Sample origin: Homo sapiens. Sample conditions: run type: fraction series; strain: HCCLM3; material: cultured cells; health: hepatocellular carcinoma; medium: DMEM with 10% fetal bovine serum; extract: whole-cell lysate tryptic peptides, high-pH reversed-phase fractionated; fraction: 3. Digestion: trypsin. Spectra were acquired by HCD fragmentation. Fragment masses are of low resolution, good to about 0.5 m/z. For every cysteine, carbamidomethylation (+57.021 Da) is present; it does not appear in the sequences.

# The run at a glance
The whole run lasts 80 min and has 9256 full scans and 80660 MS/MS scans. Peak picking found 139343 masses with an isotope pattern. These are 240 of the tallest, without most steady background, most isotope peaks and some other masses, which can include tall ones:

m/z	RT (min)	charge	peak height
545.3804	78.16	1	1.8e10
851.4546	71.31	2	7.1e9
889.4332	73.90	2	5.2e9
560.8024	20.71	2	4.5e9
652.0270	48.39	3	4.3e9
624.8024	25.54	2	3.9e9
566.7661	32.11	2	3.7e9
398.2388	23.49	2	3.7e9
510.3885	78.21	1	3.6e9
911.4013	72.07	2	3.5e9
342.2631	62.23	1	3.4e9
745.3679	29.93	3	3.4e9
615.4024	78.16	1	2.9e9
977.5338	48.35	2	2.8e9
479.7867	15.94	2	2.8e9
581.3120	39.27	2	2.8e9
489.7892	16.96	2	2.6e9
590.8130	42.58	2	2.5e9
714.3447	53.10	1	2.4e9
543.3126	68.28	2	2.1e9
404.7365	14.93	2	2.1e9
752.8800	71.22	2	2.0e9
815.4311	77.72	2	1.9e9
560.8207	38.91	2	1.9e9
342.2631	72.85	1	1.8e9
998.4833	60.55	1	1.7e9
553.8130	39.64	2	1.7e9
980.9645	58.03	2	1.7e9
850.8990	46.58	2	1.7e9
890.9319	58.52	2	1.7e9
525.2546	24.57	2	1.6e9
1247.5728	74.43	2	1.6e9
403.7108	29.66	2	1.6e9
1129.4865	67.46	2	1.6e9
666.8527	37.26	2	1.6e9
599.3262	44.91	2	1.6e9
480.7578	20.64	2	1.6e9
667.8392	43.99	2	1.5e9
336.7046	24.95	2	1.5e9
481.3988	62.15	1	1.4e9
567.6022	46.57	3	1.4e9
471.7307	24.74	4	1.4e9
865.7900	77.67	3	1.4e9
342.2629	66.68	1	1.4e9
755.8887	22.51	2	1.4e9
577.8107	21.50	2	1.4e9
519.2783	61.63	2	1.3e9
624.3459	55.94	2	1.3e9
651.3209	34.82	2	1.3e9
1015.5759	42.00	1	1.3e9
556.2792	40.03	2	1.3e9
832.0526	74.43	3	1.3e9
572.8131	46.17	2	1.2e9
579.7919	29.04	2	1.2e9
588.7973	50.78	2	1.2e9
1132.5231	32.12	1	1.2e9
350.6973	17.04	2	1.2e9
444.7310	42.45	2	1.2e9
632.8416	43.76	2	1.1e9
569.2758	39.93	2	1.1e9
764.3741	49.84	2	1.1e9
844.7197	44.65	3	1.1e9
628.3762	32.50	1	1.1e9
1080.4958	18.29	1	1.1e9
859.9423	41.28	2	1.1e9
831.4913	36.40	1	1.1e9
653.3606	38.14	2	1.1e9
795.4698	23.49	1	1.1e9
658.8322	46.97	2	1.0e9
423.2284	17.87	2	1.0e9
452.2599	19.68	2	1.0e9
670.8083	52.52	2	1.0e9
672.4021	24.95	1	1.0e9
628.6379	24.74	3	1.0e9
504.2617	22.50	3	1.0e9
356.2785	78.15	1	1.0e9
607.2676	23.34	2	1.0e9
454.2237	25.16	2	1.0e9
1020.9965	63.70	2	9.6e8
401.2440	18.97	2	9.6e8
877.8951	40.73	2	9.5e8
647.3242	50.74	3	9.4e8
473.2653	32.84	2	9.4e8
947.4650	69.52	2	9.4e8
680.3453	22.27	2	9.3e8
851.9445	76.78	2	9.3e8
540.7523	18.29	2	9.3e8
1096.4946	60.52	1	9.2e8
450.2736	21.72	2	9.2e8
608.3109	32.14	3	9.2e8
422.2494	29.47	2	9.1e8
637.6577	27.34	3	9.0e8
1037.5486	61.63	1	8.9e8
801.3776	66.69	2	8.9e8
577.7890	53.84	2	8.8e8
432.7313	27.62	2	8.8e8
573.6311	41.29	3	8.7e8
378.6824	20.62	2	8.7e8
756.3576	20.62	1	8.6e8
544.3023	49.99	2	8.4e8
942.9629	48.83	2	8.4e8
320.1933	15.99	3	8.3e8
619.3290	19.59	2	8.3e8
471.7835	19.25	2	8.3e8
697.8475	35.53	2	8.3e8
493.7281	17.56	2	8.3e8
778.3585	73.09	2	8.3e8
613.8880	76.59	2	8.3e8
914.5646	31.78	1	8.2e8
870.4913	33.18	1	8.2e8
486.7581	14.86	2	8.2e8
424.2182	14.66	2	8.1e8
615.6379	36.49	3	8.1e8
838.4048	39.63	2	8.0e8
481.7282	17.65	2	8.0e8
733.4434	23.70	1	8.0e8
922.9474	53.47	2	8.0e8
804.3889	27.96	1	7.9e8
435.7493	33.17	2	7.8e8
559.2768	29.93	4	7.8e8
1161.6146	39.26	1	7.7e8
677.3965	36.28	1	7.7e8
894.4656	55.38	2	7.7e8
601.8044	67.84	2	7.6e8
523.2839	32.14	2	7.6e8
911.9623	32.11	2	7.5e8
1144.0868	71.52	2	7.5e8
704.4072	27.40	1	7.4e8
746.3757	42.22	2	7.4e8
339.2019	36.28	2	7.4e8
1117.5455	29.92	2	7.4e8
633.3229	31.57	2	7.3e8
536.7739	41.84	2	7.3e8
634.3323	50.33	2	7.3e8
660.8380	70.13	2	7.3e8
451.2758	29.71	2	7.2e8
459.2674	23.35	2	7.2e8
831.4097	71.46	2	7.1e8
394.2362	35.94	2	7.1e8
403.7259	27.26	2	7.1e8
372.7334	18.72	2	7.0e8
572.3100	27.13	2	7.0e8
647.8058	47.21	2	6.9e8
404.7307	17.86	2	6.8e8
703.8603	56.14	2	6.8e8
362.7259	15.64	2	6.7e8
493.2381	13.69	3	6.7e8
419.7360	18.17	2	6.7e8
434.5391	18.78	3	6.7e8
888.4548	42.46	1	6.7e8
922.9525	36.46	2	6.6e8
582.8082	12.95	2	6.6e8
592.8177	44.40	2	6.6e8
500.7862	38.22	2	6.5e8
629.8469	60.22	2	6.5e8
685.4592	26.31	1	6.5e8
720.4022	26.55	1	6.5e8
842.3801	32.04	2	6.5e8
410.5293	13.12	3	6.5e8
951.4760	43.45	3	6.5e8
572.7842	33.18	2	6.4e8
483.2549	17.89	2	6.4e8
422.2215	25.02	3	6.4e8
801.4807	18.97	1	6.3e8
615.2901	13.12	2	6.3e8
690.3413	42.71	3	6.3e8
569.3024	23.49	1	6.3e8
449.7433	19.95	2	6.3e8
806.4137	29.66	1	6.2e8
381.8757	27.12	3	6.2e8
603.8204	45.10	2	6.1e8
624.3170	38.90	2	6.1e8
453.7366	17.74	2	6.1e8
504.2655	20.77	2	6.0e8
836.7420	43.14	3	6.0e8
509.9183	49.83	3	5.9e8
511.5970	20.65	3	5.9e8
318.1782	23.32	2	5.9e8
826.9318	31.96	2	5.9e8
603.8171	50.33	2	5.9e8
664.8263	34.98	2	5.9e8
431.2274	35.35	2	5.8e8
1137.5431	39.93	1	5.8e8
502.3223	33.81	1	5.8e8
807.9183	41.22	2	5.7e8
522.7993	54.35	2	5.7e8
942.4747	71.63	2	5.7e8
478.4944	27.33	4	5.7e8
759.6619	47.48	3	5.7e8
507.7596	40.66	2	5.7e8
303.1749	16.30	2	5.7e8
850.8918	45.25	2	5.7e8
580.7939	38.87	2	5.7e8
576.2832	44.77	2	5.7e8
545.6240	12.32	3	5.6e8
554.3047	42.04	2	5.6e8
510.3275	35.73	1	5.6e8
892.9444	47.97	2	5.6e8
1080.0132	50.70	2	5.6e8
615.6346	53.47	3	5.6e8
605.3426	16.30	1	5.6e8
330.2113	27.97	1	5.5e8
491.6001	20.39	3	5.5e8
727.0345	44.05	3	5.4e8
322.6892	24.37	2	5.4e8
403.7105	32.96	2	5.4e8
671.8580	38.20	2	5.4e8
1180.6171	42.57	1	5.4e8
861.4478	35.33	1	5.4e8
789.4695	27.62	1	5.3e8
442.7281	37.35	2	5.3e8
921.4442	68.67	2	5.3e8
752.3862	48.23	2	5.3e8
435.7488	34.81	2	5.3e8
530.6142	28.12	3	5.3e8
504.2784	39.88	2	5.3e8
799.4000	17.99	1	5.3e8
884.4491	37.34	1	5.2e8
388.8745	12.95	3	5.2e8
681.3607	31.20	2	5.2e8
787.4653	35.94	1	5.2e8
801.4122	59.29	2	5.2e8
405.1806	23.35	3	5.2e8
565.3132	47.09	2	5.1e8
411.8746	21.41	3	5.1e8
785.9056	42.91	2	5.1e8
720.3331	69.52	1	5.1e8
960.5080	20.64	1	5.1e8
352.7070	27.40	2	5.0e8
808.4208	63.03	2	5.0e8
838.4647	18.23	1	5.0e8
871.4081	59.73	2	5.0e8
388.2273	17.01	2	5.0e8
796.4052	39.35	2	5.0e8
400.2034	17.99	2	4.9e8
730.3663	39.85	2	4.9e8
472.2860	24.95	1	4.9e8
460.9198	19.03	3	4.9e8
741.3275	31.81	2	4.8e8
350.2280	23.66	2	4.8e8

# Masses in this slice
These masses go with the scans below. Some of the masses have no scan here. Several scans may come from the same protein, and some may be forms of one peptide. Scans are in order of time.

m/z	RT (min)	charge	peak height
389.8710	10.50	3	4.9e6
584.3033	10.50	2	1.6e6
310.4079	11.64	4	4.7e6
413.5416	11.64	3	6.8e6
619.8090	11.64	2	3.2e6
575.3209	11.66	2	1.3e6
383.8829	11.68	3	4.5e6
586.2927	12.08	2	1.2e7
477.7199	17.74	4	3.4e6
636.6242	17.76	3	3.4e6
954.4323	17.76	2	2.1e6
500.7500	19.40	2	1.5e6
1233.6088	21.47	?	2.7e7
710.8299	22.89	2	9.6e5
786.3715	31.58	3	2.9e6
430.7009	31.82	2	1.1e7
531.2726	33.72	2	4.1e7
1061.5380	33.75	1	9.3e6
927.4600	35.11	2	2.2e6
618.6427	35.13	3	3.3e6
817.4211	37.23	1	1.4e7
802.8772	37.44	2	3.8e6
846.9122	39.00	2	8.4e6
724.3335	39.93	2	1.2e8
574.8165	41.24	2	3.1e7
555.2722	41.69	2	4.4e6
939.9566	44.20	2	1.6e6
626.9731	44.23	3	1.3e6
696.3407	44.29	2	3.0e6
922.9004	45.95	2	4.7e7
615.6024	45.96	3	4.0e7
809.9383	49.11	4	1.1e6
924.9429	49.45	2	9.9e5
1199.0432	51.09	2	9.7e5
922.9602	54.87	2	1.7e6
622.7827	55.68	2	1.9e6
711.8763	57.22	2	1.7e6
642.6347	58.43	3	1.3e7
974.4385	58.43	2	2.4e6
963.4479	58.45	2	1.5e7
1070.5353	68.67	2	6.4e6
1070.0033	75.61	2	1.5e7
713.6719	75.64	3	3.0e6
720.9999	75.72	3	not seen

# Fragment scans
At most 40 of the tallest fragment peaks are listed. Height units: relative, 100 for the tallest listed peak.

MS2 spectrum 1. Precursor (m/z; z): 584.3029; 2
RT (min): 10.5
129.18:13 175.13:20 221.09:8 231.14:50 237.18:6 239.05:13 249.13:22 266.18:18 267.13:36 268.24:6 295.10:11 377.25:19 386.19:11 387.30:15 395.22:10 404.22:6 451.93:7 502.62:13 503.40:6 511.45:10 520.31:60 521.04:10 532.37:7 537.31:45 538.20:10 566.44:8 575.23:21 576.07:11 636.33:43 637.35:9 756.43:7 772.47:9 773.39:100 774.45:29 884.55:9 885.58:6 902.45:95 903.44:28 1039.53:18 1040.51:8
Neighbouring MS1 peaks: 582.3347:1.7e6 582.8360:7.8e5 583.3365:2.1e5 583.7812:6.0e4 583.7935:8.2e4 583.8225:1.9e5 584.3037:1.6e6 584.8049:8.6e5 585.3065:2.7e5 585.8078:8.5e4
Plausible peptides:
  KHEHVGSFAR: 99%
Marked peaks: 175.13 (y1), 249.13 (b2-NH3), 266.18 (b2), 377.25 (b3-H2O), 387.30 (y7++), 395.22 (b3), 451.93 (y8++), 511.45 (y9-H2O++), 520.31 (y9++), 532.37 (b4), 537.31 (y5), 538.20 (y5 isotope), 575.23 (p-H2O++), 636.33 (y6), 637.35 (y6 isotope), 756.43 (y7-NH3), 773.39 (y7), 774.45 (y7 isotope), 902.45 (y8), 903.44 (y8 isotope), 1039.53 (y9), 1040.51 (y9 isotope)

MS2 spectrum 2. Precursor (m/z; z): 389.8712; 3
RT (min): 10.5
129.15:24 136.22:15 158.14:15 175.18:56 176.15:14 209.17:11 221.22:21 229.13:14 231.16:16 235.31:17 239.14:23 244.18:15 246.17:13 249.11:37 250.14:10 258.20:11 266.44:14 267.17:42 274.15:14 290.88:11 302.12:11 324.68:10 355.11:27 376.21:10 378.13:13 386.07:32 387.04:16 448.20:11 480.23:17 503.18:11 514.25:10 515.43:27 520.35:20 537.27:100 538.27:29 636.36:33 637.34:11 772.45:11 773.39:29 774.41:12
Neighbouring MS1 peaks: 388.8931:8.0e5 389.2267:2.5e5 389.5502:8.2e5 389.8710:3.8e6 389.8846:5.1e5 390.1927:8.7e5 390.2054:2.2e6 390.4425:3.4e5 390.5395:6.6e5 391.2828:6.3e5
The same neutral mass as scan 1, in a different charge state and at about the same time. Shared peaks include scan 1's y1, y5, y6, y7 and y9++.
Plausible peptides:
  KHEHVGSFAR: 99%
Marked peaks: 175.18 (y1), 229.13 (y2-NH3), 246.17 (y2), 249.11 (b2-NH3), 376.21 (y3-NH3), 480.23 (y4), 514.25 (b4-H2O), 520.35 (y9++), 537.27 (y5), 538.27 (y5 isotope), 636.36 (y6), 637.34 (y6 isotope), 773.39 (y7), 774.41 (y7 isotope)

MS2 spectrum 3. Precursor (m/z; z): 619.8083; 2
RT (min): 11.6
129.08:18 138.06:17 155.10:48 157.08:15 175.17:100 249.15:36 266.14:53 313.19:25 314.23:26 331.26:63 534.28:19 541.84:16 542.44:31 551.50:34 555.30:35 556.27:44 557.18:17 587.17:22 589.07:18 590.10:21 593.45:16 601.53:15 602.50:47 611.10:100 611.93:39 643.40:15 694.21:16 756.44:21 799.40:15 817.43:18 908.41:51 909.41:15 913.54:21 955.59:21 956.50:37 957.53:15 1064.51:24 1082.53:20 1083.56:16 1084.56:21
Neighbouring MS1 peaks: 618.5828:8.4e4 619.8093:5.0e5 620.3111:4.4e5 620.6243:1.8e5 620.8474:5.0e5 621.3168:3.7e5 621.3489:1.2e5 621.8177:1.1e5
Plausible peptides:
  HQSGFHVDRR: 99%
Marked peaks: 157.08 (y1-H2O), 175.17 (y1), 249.15 (b2-NH3), 266.14 (b2), 313.19 (y2-H2O), 314.23 (y2-NH3), 331.26 (y2), 551.50 (y9++), 611.10 (p-H2O++), 694.21 (b6), 908.41 (b8), 909.41 (b8 isotope), 955.59 (y8-H2O), 956.50 (y8-NH3), 957.53 (y8-NH3 isotope), 1064.51 (b9), 1084.56 (y9-NH3)

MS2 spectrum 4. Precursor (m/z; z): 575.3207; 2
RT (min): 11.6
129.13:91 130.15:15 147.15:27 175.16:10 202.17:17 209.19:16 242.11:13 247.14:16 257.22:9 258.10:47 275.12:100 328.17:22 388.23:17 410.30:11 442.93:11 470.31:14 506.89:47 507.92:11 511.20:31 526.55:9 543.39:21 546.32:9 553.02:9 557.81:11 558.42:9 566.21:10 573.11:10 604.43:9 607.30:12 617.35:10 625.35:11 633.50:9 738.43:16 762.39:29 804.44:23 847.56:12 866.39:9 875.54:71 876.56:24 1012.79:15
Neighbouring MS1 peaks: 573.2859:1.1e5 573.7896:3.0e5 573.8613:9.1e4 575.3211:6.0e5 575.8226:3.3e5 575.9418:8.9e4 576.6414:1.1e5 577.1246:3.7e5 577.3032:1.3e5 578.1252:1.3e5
Plausible peptides:
  HHASISELKK: 99%
Marked peaks: 129.13 (y1-H2O), 147.15 (y1), 247.14 (a2), 257.22 (b2-H2O or y2-H2O), 258.10 (y2-NH3 or b2-NH3), 275.12 (b2 or y2), 328.17 (b3-H2O), 388.23 (y3), 506.89 (y9++), 546.32 (b5), 566.21 (p-H2O++), 604.43 (y5), 633.50 (b6), 762.39 (b7), 804.44 (y7), 875.54 (y8), 876.56 (y8 isotope), 1012.79 (y9)

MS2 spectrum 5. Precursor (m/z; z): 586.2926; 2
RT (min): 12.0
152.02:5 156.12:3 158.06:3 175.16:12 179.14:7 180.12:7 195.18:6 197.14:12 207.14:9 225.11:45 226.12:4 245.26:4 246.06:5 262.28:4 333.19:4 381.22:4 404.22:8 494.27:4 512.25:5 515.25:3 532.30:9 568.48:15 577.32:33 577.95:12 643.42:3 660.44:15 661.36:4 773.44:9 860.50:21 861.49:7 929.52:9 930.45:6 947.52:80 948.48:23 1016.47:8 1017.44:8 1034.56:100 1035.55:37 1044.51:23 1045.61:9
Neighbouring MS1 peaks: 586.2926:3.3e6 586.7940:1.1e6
Plausible peptides:
  HSSSLQQAASR: 99%
Marked peaks: 158.06 (y1-NH3), 175.16 (y1), 197.14 (a2), 207.14 (b2-H2O), 225.11 (b2), 245.26 (y2-NH3), 262.28 (y2), 333.19 (y3), 381.22 (b4-H2O), 404.22 (y4), 494.27 (b5-H2O), 512.25 (b5), 515.25 (y5-NH3), 532.30 (y5), 577.32 (p-H2O++), 643.42 (y6-NH3), 660.44 (y6), 661.36 (y6 isotope), 773.44 (y7), 860.50 (y8), 861.49 (y8 isotope), 929.52 (y9-H2O), 947.52 (y9), 948.48 (y9 isotope), 1016.47 (y10-H2O), 1034.56 (y10), 1035.55 (y10 isotope)

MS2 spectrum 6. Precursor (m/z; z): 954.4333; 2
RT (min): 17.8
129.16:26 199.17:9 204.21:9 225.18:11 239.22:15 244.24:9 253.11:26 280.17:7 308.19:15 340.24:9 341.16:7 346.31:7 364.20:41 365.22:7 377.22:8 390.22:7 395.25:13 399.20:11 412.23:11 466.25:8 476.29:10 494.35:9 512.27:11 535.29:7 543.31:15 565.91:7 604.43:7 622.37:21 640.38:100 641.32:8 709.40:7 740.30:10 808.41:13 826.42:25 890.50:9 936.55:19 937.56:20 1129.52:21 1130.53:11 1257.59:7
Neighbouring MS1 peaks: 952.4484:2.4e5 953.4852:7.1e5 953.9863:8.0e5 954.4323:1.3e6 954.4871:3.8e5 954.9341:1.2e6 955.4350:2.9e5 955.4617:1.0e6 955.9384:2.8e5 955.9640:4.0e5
Plausible peptides:
  IIHTGEKPYECSECGK: 90%
Marked peaks: 129.16 (y1-H2O), 199.17 (a2), 204.21 (y2), 346.31 (b3-H2O), 364.20 (y3), 365.22 (y3 isotope), 476.29 (y4-NH3), 494.35 (a5), 740.30 (y6), 1129.52 (y9), 1130.53 (y9 isotope), 1257.59 (y10)

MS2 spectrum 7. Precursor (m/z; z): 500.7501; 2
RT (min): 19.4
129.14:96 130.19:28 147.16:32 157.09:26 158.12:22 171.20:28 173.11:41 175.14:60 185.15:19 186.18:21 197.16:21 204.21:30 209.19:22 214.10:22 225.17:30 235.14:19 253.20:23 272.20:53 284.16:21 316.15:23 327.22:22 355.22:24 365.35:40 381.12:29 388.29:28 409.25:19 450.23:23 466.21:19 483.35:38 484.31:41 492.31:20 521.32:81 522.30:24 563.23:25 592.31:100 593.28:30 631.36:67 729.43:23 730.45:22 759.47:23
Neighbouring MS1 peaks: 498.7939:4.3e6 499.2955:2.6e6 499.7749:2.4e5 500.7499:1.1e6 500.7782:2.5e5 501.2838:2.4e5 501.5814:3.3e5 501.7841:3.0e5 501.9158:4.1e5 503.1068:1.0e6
Plausible peptides:
  GVDHAAAFGR: 99%
Marked peaks: 129.14 (a2), 157.09 (b2), 175.14 (y1), 214.10 (y2-H2O), 272.20 (b3), 365.35 (y7++), 381.12 (a4), 409.25 (b4), 450.23 (y4), 521.32 (y5), 522.30 (y5 isotope), 592.31 (y6), 593.28 (y6 isotope), 729.43 (y7)

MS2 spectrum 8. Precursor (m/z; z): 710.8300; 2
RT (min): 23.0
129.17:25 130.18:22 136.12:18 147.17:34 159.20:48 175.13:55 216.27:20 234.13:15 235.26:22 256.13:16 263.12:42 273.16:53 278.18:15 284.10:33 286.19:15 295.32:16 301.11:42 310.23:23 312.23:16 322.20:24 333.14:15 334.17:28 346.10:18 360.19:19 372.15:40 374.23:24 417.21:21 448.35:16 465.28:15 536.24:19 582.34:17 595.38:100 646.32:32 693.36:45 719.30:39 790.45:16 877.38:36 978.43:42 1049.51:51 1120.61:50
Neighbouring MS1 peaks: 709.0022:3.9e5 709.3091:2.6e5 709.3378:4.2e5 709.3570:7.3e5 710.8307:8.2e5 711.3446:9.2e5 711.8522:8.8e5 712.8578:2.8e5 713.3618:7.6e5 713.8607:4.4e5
Plausible peptides:
  NWAATSAGGSGANTR: 99%
Marked peaks: 159.20 (imm. W), 175.13 (y1), 273.16 (a2), 284.10 (b2-NH3), 301.11 (b2), 360.19 (y8++), 372.15 (b3), 719.30 (y8), 790.45 (y9), 877.38 (y10), 978.43 (y11), 1049.51 (y12), 1120.61 (y13)

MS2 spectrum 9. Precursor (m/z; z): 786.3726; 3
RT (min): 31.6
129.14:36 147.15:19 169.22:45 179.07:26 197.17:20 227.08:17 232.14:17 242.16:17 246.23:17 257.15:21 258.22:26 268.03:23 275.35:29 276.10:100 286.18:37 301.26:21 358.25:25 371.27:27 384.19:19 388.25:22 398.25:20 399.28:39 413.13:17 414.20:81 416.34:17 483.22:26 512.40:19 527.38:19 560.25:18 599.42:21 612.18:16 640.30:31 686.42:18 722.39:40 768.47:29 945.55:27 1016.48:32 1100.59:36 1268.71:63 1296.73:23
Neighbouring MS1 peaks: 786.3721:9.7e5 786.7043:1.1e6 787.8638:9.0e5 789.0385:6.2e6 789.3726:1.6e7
Plausible peptides:
  ACASPSAQVEGSPVAGSDGSQPAVK: 90%
Marked peaks: 129.14 (y1-H2O), 147.15 (y1), 232.14 (b2), 246.23 (y2), 414.20 (y4), 686.42 (y7), 945.55 (y10), 1016.48 (y11)

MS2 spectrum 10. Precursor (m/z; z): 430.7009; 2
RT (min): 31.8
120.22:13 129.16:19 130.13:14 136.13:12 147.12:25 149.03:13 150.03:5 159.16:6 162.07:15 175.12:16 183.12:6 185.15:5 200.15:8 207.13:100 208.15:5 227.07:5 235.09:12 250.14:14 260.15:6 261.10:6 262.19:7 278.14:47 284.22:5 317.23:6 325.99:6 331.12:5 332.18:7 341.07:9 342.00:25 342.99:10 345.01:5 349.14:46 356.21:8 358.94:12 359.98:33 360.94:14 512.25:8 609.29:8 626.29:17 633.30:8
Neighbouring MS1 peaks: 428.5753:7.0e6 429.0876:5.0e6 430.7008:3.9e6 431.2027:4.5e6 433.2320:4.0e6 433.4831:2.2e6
Plausible peptides:
  SFNYAMK: 99%
Marked peaks: 129.16 (y1-H2O), 136.13 (imm. Y), 147.12 (y1), 207.13 (a2), 235.09 (b2), 260.15 (y2-H2O), 278.14 (y2), 349.14 (y3 or b3), 512.25 (y4 or b4), 609.29 (y5-NH3), 626.29 (y5)

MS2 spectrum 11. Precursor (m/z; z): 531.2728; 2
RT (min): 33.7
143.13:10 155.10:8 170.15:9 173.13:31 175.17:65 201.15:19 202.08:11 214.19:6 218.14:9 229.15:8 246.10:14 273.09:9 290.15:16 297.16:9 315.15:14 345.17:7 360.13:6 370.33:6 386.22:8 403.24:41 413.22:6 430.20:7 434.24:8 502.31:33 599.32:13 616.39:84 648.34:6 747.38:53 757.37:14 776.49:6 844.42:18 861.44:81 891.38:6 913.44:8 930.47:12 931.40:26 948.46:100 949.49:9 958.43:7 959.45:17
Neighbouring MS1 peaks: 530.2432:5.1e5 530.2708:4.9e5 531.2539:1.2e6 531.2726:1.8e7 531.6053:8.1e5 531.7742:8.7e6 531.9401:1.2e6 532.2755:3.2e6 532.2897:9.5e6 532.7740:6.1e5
Plausible peptides:
  LSNMNVIDR: 99%
Marked peaks: 173.13 (a2), 175.17 (y1), 201.15 (b2), 273.09 (y2-NH3), 290.15 (y2), 297.16 (b3-H2O), 315.15 (b3), 386.22 (y3-NH3), 403.24 (y3), 502.31 (y4), 599.32 (y5-NH3), 616.39 (y5), 747.38 (y6), 844.42 (y7-NH3), 861.44 (y7), 930.47 (y8-H2O), 931.40 (y8-NH3), 948.46 (y8), 949.49 (y8 isotope)

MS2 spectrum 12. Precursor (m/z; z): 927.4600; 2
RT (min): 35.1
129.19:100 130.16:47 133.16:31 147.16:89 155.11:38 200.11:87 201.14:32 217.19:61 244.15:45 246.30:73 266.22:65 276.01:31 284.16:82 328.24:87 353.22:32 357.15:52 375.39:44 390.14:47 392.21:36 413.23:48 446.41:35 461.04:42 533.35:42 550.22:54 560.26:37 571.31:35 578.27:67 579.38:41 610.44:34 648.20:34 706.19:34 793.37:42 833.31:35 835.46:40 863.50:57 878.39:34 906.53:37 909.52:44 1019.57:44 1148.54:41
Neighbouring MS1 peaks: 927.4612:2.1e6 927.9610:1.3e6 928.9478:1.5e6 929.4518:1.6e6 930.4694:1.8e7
Plausible peptides:
  AGAQIHQSLLCDNAEVK: 99%
Marked peaks: 129.19 (b2), 147.16 (y1), 200.11 (b3), 246.30 (y2), 328.24 (b4), 375.39 (y3), 446.41 (y4), 560.26 (y5), 578.27 (b6), 793.37 (b8), 835.46 (y7), 863.50 (y15++), 906.53 (b9), 1019.57 (b10), 1148.54 (y10)

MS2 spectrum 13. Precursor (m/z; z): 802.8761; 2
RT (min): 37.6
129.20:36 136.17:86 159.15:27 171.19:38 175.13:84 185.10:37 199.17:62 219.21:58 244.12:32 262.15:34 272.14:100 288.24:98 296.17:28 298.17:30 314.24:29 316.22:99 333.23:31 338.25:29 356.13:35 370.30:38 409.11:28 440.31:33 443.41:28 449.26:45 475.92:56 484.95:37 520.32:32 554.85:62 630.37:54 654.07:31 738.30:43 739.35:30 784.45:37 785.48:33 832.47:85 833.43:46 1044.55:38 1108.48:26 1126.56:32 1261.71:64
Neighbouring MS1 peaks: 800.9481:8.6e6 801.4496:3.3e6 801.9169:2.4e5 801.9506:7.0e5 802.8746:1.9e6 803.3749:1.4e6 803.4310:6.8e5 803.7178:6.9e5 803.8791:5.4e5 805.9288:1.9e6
Plausible peptides:
  RN(deam)HCGIASAASYPTV: 95%
Marked peaks: 129.20 (a1), 136.17 (imm. Y), 219.21 (y2), 244.12 (a2), 272.14 (b2), 298.17 (y3-H2O), 316.22 (y3), 409.11 (b3), 449.26 (b8++), 484.95 (b9++), 520.32 (b10++), 1108.48 (b11-H2O), 1126.56 (b11)

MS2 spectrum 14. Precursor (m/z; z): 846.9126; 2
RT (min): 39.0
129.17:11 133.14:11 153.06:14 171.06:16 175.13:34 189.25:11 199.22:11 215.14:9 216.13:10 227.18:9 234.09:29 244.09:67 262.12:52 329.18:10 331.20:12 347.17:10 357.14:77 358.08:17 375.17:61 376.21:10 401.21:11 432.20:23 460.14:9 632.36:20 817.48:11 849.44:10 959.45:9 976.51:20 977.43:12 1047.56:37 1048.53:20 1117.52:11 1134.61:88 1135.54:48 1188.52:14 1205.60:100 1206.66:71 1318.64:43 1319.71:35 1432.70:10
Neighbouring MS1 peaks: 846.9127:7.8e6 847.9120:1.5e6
Plausible peptides:
  CTLLASAQSEAEKER: 99%
Marked peaks: 133.14 (a1), 175.13 (y1), 234.09 (a2), 244.09 (b2-H2O), 262.12 (b2), 347.17 (a3), 357.14 (b3-H2O), 358.08 (b3-H2O isotope), 375.17 (b3), 376.21 (b3 isotope), 432.20 (y3), 632.36 (y5), 817.48 (a8), 959.45 (y8-NH3), 976.51 (y8), 977.43 (y8 isotope), 1047.56 (y9), 1048.53 (y9 isotope), 1117.52 (y10-NH3), 1134.61 (y10), 1135.54 (y10 isotope), 1188.52 (y11-NH3), 1205.60 (y11), 1206.66 (y11 isotope), 1318.64 (y12), 1319.71 (y12 isotope)

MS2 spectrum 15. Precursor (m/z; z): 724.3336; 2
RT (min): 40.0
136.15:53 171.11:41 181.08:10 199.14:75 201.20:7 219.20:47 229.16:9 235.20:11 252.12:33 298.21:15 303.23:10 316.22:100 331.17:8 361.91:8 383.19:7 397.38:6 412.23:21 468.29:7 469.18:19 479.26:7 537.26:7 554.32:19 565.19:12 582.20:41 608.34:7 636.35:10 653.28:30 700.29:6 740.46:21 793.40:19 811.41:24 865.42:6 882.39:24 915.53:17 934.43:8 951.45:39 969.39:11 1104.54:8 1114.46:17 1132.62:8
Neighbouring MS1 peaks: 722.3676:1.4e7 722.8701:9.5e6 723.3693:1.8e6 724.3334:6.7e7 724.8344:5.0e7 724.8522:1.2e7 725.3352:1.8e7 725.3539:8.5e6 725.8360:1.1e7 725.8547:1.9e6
Against scan 13, this peptide measures about 157.08 Da lighter. Recurring here: that scan's y2 and y3. Moved by the same mass: that scan's b3 to 252.12 (b2 here), b11 to 969.39 (b10 here).
Plausible peptides:
  NHCGIASAASYPTV: 99%
Marked peaks: 136.15 (imm. Y), 201.20 (y2-H2O), 219.20 (y2), 235.20 (b2-NH3), 252.12 (b2), 298.21 (y3-H2O), 316.22 (y3), 397.38 (b8-H2O++), 412.23 (b3), 469.18 (b4), 479.26 (y4), 554.32 (a5), 565.19 (b5-NH3), 582.20 (b5), 636.35 (b6-NH3), 653.28 (b6), 740.46 (b7), 793.40 (b8-H2O), 811.41 (b8), 865.42 (b9-NH3), 882.39 (b9), 951.45 (b10-H2O), 969.39 (b10), 1104.54 (a11), 1114.46 (b11-H2O), 1132.62 (b11)

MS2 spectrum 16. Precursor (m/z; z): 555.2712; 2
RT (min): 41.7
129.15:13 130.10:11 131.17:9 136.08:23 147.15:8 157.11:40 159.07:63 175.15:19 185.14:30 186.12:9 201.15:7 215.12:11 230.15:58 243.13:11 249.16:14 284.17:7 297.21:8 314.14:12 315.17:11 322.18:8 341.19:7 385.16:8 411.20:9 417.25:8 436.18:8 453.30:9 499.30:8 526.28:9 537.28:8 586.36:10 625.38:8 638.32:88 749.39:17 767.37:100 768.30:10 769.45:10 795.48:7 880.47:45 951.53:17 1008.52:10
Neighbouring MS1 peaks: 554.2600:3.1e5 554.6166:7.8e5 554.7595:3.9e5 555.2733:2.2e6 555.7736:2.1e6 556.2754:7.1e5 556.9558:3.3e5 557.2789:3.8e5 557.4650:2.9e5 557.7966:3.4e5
Plausible peptides:
  TGALEGQMFR: 99%
Marked peaks: 157.11 (y1-H2O), 159.07 (b2), 175.15 (y1), 230.15 (b3), 322.18 (y2), 436.18 (y3-NH3), 453.30 (y3), 638.32 (y5), 749.39 (y6-H2O), 767.37 (y6), 768.30 (y6 isotope), 880.47 (y7), 951.53 (y8), 1008.52 (y9)

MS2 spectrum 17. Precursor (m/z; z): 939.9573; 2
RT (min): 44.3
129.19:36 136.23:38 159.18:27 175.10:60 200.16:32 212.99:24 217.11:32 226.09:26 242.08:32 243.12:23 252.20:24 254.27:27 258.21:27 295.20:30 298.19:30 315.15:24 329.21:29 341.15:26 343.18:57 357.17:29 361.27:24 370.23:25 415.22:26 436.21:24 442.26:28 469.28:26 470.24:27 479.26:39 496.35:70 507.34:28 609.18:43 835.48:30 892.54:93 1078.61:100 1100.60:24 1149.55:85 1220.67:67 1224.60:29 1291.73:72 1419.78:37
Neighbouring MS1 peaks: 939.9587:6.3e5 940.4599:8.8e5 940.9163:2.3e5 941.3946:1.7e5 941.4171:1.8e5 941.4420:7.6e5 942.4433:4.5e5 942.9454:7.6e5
Plausible peptides:
  TDGSVQAAAWGPELPSHR: 99%
Marked peaks: 159.18 (imm. W), 175.10 (y1), 217.11 (b2), 295.20 (y2-NH3), 343.18 (b4-H2O), 361.27 (b4), 442.26 (b5-H2O), 479.26 (y4-NH3), 496.35 (y4), 835.48 (y7), 892.54 (y8), 1078.61 (y9), 1149.55 (y10), 1220.67 (y11), 1291.73 (y12), 1419.78 (y13)

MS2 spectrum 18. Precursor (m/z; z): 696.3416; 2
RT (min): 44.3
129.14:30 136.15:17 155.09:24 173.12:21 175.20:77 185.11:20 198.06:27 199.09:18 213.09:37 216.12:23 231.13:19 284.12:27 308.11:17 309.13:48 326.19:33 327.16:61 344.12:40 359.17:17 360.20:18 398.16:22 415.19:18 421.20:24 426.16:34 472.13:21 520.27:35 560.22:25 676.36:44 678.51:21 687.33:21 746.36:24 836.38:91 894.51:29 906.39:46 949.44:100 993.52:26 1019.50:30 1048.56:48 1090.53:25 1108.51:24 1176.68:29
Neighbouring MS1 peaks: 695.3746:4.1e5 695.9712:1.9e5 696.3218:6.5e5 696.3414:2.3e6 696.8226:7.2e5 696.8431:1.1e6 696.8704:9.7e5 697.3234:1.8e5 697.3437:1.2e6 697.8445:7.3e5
Plausible peptides:
  QSQVLCGVVMDR: 99%
Marked peaks: 175.20 (y1), 198.06 (b2-H2O), 216.12 (b2), 326.19 (b3-H2O), 327.16 (b3-NH3), 344.12 (b3), 415.19 (a4), 421.20 (y3), 426.16 (b4-NH3), 520.27 (y4), 676.36 (y6), 687.33 (p-H2O++), 836.38 (y7), 949.44 (y8), 1048.56 (y9), 1176.68 (y10)

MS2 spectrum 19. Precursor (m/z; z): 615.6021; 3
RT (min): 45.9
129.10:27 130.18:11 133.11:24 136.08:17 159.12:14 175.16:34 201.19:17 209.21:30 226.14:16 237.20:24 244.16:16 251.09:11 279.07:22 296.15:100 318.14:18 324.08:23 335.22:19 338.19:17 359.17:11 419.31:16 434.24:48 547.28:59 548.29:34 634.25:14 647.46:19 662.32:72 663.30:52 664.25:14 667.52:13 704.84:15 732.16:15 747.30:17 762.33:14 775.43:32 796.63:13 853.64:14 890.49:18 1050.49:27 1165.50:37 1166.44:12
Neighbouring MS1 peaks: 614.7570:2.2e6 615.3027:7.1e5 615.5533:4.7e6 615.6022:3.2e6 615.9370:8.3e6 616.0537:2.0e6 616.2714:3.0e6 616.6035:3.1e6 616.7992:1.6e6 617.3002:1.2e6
Plausible peptides:
  CYIDKDCDLDIVCR: 99%
Marked peaks: 133.11 (a1), 136.08 (imm. Y), 175.16 (y1), 296.15 (a2), 318.14 (y2-NH3), 324.08 (b2), 335.22 (y2), 434.24 (y3), 547.28 (y4), 647.46 (y10++), 662.32 (y5), 704.84 (y11++), 747.30 (b12-NH3++ or b12-H2O++), 775.43 (y6), 890.49 (y7), 1050.49 (y8), 1165.50 (y9), 1166.44 (y9 isotope)

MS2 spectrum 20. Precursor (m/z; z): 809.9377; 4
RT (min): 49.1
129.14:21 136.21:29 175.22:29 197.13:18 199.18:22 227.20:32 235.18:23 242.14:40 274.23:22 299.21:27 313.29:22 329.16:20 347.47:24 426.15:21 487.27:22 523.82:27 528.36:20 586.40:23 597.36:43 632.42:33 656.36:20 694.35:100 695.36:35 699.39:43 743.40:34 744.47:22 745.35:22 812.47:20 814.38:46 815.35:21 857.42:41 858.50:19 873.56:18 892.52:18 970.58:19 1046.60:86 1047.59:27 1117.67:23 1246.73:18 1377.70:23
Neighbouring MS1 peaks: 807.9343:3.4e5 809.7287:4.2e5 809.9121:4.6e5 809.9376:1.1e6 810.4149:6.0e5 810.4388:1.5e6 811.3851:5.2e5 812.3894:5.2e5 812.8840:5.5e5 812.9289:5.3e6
Plausible peptides: not identified

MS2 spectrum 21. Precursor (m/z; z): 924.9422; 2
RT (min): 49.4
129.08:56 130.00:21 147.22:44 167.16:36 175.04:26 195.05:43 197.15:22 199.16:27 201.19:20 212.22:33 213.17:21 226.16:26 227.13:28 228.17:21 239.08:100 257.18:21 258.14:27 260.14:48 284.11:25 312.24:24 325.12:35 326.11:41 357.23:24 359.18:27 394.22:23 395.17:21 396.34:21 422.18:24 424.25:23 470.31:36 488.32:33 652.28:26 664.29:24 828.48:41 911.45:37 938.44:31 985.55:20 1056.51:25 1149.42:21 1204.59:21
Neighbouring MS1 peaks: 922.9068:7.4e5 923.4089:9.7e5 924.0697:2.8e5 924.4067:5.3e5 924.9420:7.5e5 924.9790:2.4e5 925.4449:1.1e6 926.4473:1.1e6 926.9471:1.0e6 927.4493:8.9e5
Plausible peptides:
  THSSYCSDPNLVLDLK: 90%
Marked peaks: 129.08 (y1-H2O), 147.22 (y1), 239.08 (b2), 260.14 (y2), 326.11 (b3), 357.23 (y3-H2O), 488.32 (y4), 911.45 (y8), 938.44 (b8), 1149.42 (b10)

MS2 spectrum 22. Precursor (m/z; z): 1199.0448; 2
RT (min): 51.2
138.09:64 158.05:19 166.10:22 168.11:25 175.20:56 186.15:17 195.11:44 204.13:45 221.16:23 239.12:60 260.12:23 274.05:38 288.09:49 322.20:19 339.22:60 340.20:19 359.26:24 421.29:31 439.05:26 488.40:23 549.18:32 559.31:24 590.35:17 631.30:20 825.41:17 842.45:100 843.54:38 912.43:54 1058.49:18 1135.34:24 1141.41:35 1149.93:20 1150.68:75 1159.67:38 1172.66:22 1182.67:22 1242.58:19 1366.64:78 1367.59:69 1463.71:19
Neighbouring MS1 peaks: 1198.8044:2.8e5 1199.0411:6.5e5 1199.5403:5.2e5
Plausible peptides:
  HTTVFDNTN(deam)GHNSEPWAAELR: 80%
  HTTVFDN(deam)TNGHNSEPWAAELR: 5%
Marked peaks (first sequence): 158.05 (y1-NH3), 175.20 (y1), 221.16 (b2-H2O), 239.12 (b2), 288.09 (y2), 322.20 (b3-H2O), 340.20 (b3), 421.29 (b4-H2O), 439.05 (b4), 488.40 (y4), 559.31 (y5), 825.41 (y7-NH3), 842.45 (y7), 843.54 (y7 isotope), 1058.49 (y9), 1172.66 (y10), 1366.64 (y12), 1367.59 (y12 isotope), 1463.71 (y13-H2O)

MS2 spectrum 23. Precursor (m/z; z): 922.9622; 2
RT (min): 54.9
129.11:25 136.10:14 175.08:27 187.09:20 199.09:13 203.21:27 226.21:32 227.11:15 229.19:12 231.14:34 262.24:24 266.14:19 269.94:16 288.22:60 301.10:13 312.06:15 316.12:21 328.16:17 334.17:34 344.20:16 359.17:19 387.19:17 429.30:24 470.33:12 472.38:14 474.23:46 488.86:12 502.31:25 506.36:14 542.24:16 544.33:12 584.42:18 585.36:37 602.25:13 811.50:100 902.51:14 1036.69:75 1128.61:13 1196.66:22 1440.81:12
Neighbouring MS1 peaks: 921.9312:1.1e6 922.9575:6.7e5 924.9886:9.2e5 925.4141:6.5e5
Plausible peptides:
  ADFADECPKPELLAIR: 99%
Marked peaks: 175.08 (y1), 187.09 (b2), 288.22 (y2), 316.12 (b3-H2O), 334.17 (b3), 359.17 (y3), 387.19 (b4-H2O), 470.33 (y8++), 472.38 (y4), 502.31 (b5-H2O), 585.36 (y5), 811.50 (y7), 1036.69 (y9), 1196.66 (y10), 1440.81 (y12)

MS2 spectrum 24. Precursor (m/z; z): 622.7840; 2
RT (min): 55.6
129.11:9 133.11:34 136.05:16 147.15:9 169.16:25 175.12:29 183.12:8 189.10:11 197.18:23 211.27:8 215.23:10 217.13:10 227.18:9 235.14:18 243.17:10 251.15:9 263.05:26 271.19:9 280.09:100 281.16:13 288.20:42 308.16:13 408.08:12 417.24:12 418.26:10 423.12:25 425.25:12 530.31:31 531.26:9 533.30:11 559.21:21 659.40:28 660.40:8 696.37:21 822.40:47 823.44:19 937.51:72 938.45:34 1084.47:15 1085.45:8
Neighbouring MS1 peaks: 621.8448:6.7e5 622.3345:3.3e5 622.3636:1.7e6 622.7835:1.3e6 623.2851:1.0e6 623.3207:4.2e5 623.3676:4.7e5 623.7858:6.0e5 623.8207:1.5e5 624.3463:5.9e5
Plausible peptides:
  CFDYEIEIR: 99%
Marked peaks: 133.11 (a1), 136.05 (imm. Y), 175.12 (y1), 271.19 (y2-NH3), 280.09 (a2), 288.20 (y2), 308.16 (b2), 417.24 (y3), 423.12 (b3), 530.31 (y4), 531.26 (y4 isotope), 659.40 (y5), 660.40 (y5 isotope), 822.40 (y6), 823.44 (y6 isotope), 937.51 (y7), 938.45 (y7 isotope), 1084.47 (y8), 1085.45 (y8 isotope)

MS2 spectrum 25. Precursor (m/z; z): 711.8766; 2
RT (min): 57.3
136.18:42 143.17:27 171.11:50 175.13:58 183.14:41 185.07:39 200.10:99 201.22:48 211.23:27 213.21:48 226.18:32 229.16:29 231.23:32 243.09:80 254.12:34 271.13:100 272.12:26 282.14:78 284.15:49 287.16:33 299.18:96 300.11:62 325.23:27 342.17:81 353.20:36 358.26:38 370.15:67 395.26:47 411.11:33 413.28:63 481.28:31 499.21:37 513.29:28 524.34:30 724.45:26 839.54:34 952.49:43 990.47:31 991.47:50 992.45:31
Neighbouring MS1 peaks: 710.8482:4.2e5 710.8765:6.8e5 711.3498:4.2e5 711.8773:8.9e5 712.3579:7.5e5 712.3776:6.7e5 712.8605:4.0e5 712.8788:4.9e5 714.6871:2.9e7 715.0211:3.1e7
Plausible peptides:
  QASALIDRPAPHF: 99%
Marked peaks: 200.10 (b2), 287.16 (b3), 358.26 (b4), 524.34 (y9-H2O++), 724.45 (y6), 839.54 (y7), 952.49 (y8)

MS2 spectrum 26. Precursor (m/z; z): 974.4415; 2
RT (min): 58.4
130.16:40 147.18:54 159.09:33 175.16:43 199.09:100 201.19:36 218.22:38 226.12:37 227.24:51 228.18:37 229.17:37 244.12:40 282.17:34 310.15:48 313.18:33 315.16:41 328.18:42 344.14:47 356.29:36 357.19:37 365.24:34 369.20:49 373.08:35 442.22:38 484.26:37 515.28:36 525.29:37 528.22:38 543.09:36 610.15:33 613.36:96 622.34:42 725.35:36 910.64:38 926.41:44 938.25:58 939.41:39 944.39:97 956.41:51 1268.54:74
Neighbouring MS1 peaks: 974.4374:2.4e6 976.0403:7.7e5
Plausible peptides:
  LLDDAMAADKSDEWFAK + a sodium ion in place of a proton (+21.982 Da) (site open): 40%
Marked peaks: 147.18 (y1), 159.09 (imm. W), 218.22 (y2), 227.24 (b2), 365.24 (y3), 528.22 (b5), 1268.54 (b12)

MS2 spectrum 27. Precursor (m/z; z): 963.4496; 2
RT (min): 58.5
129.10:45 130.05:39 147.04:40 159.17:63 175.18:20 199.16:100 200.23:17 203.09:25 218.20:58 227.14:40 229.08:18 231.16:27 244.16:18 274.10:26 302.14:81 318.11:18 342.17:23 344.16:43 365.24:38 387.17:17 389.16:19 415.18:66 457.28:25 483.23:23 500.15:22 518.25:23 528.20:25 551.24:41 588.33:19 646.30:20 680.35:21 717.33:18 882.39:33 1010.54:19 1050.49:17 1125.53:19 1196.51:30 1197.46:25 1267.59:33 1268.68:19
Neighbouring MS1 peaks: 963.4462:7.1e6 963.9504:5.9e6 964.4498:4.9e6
Plausible peptides:
  LLDDAMAADKSDEWFAK: 99%
Marked peaks: 129.10 (y1-H2O), 147.04 (y1), 159.17 (imm. W), 199.16 (a2), 218.20 (y2), 227.14 (b2), 342.17 (b3), 365.24 (y3), 457.28 (b4), 500.15 (a5), 528.20 (b5), 551.24 (y4), 680.35 (y5), 882.39 (y7), 1010.54 (y8), 1125.53 (y9), 1196.51 (y10), 1197.46 (y10 isotope), 1267.59 (y11), 1268.68 (y11 isotope)

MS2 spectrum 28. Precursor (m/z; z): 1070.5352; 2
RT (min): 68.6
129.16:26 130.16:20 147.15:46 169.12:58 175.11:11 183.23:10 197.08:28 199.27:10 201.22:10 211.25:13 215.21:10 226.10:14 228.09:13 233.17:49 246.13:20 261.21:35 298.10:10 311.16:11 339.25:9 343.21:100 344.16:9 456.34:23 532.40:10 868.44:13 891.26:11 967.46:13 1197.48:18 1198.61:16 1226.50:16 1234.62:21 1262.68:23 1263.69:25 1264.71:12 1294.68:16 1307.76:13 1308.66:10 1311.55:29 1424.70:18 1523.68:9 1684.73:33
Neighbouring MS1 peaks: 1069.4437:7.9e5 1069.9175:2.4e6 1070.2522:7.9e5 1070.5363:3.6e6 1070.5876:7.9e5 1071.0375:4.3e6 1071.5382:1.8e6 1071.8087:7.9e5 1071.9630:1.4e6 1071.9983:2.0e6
Plausible peptides:
  LFLNETQTQEITEDIPVK plus a sodium ion in place of a proton (+21.982 Da), site not determined: 40%
Marked peaks: 129.16 (y1-H2O), 147.15 (y1), 228.09 (y2-H2O), 233.17 (a2), 246.13 (y2), 261.21 (b2), 343.21 (y3), 456.34 (y4), 1226.50 (b10), 1294.68 (y11), 1523.68 (y13), 1684.73 (b14)

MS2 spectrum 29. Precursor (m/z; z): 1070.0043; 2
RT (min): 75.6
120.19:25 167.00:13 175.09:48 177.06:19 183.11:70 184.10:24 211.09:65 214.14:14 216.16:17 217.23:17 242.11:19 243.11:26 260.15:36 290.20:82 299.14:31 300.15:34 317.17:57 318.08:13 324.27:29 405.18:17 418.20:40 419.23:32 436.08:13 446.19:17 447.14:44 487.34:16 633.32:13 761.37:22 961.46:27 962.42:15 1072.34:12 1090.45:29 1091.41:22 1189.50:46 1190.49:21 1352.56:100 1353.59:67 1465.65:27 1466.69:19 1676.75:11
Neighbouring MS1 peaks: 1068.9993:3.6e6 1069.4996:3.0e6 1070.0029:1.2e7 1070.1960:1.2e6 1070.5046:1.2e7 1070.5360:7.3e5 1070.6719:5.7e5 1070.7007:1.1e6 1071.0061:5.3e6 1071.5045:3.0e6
Plausible peptides:
  QMGFPLIYVEAEQVEDDR: 99%
Marked peaks: 120.19 (imm. F), 175.09 (y1), 242.11 (b2-H2O), 243.11 (b2-NH3), 260.15 (b2), 290.20 (y2), 299.14 (b3-H2O), 300.15 (b3-NH3), 317.17 (b3), 405.18 (y3), 436.08 (a4), 446.19 (b4-H2O), 447.14 (b4-NH3), 633.32 (y5), 761.37 (y6), 961.46 (y8), 962.42 (y8 isotope), 1090.45 (y9), 1091.41 (y9 isotope), 1189.50 (y10), 1190.49 (y10 isotope), 1352.56 (y11), 1353.59 (y11 isotope), 1465.65 (y12), 1466.69 (y12 isotope)

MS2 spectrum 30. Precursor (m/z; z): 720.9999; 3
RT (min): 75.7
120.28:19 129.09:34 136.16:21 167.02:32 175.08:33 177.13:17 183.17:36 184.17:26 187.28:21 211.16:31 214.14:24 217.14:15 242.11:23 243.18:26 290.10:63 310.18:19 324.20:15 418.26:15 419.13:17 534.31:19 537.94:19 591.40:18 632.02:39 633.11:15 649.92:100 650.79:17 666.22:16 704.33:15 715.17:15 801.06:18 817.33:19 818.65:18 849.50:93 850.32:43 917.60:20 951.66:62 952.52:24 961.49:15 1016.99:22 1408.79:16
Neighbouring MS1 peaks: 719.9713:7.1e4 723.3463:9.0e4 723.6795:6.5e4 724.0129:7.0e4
Relative to scan 29, the neutral mass is about 21.98 Da heavier. Recurring here: that scan's y1, y2 and y8.
Plausible peptides:
  QMGFPLIYVEAEQVEDDR with a sodium ion in place of a proton (+21.982 Da); the site is not settled: 90%
Marked peaks: 120.28 (imm. F), 136.16 (imm. Y), 175.08 (y1), 242.11 (b2-H2O), 243.18 (b2-NH3), 290.10 (y2), 534.31 (y4), 715.17 (p-H2O+++), 801.06 (y13++), 849.50 (y14++), 951.66 (y16++), 961.49 (y8), 1016.99 (y17++)

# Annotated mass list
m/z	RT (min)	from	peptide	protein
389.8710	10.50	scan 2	KHEHVGSFAR	ELOA
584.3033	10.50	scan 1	KHEHVGSFAR	ELOA
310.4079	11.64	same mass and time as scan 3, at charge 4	HQSGFHVDRR	IARS1
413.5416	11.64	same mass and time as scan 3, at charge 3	HQSGFHVDRR	IARS1
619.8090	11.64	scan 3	HQSGFHVDRR	IARS1
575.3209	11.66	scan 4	HHASISELKK	EPB41
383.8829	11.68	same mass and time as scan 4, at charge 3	HHASISELKK	EPB41
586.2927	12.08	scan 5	HSSSLQQAASR	SVIL
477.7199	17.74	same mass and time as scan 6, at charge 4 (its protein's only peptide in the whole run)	IIHTGEKPYECSECGK	ZNF543 (or a close relative) (rests on one peptide)
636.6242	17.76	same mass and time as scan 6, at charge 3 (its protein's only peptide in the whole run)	IIHTGEKPYECSECGK	ZNF543 (or a close relative) (rests on one peptide)
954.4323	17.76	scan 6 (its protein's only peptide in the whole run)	IIHTGEKPYECSECGK	ZNF543 (or a close relative) (rests on one peptide)
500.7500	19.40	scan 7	GVDHAAAFGR	GLOD4
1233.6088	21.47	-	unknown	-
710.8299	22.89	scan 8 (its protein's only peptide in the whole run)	NWAATSAGGSGANTR	STARD8 (rests on one peptide)
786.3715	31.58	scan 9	ACASPSAQVEGSPVAGSDGSQPAVK	LRWD1
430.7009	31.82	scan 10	SFNYAMK	NQO1
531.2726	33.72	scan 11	LSNMNVIDR	NPEPPS (or a close relative)
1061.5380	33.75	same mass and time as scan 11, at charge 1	LSNMNVIDR	NPEPPS (or a close relative)
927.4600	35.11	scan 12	AGAQIHQSLLCDNAEVK	EIF2B5
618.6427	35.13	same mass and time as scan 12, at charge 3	AGAQIHQSLLCDNAEVK	EIF2B5
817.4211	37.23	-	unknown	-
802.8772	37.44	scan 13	RN(deam)HCGIASAASYPTV	CTSL
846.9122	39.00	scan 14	CTLLASAQSEAEKER	SNRNP200
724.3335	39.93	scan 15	NHCGIASAASYPTV	CTSL
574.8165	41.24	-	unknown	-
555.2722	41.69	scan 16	TGALEGQMFR	CTSL (or a close relative)
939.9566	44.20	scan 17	TDGSVQAAAWGPELPSHR	HJURP
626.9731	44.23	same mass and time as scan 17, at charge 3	TDGSVQAAAWGPELPSHR	HJURP
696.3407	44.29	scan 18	QSQVLCGVVMDR	ADD1
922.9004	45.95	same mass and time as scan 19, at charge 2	CYIDKDCDLDIVCR	ALDH3A2
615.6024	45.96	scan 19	CYIDKDCDLDIVCR	ALDH3A2
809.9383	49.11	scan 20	unknown	-
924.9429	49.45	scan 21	THSSYCSDPNLVLDLK	EXOC6B
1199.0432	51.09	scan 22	HTTVFDNTN(deam)GHNSEPWAAELR (uncertain)	MELTF
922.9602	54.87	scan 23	ADFADECPKPELLAIR	RANBP1
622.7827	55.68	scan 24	CFDYEIEIR	IL13RA2
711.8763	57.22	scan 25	QASALIDRPAPHF	EPB41
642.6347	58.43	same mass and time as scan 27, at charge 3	LLDDAMAADKSDEWFAK	GLOD4
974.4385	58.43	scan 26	LLDDAMAADKSDEWFAK plus a sodium ion in place of a proton (+21.982 Da), site not determined (only a guess)	GLOD4, if the peptide is right
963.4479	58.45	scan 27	LLDDAMAADKSDEWFAK	GLOD4
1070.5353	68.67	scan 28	LFLNETQTQEITEDIPVK plus a sodium ion in place of a proton (+21.982 Da), site not determined (only a guess)	IARS1, if the peptide is right
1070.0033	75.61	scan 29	QMGFPLIYVEAEQVEDDR	NPEPPS
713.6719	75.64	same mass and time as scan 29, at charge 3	QMGFPLIYVEAEQVEDDR	NPEPPS
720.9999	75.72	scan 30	QMGFPLIYVEAEQVEDDR and a sodium ion in place of a proton (+21.982 Da), position not fixed by the fragments	NPEPPS

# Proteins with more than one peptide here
- Scans 4 and 25: 2 peptides of Protein 4.1 (EPB41, P11171). These scans cover residues 519-531 and 681-690 of its 864 residues.
- Scans 7 and 27: 2 peptides of Glyoxalase domain-containing protein 4 (GLOD4, Q9HC38). These scans cover residues 207-216 and 289-305 of its 313 residues. Scan 26 may belong here too.
- Scans 11, 29 and 30: 2 peptides of Puromycin-sensitive aminopeptidase (NPEPPS, P55786). These scans cover residues 213-221 and 500-517 of its 919 residues. 1 of the peptides could also come from a close relative.
- Scans 13, 15 and 16: 3 peptides of Procathepsin L (CTSL, P07711). These scans cover residues 144-153 and 319-333 of its 333 residues. 1 of the peptides could also come from a close relative.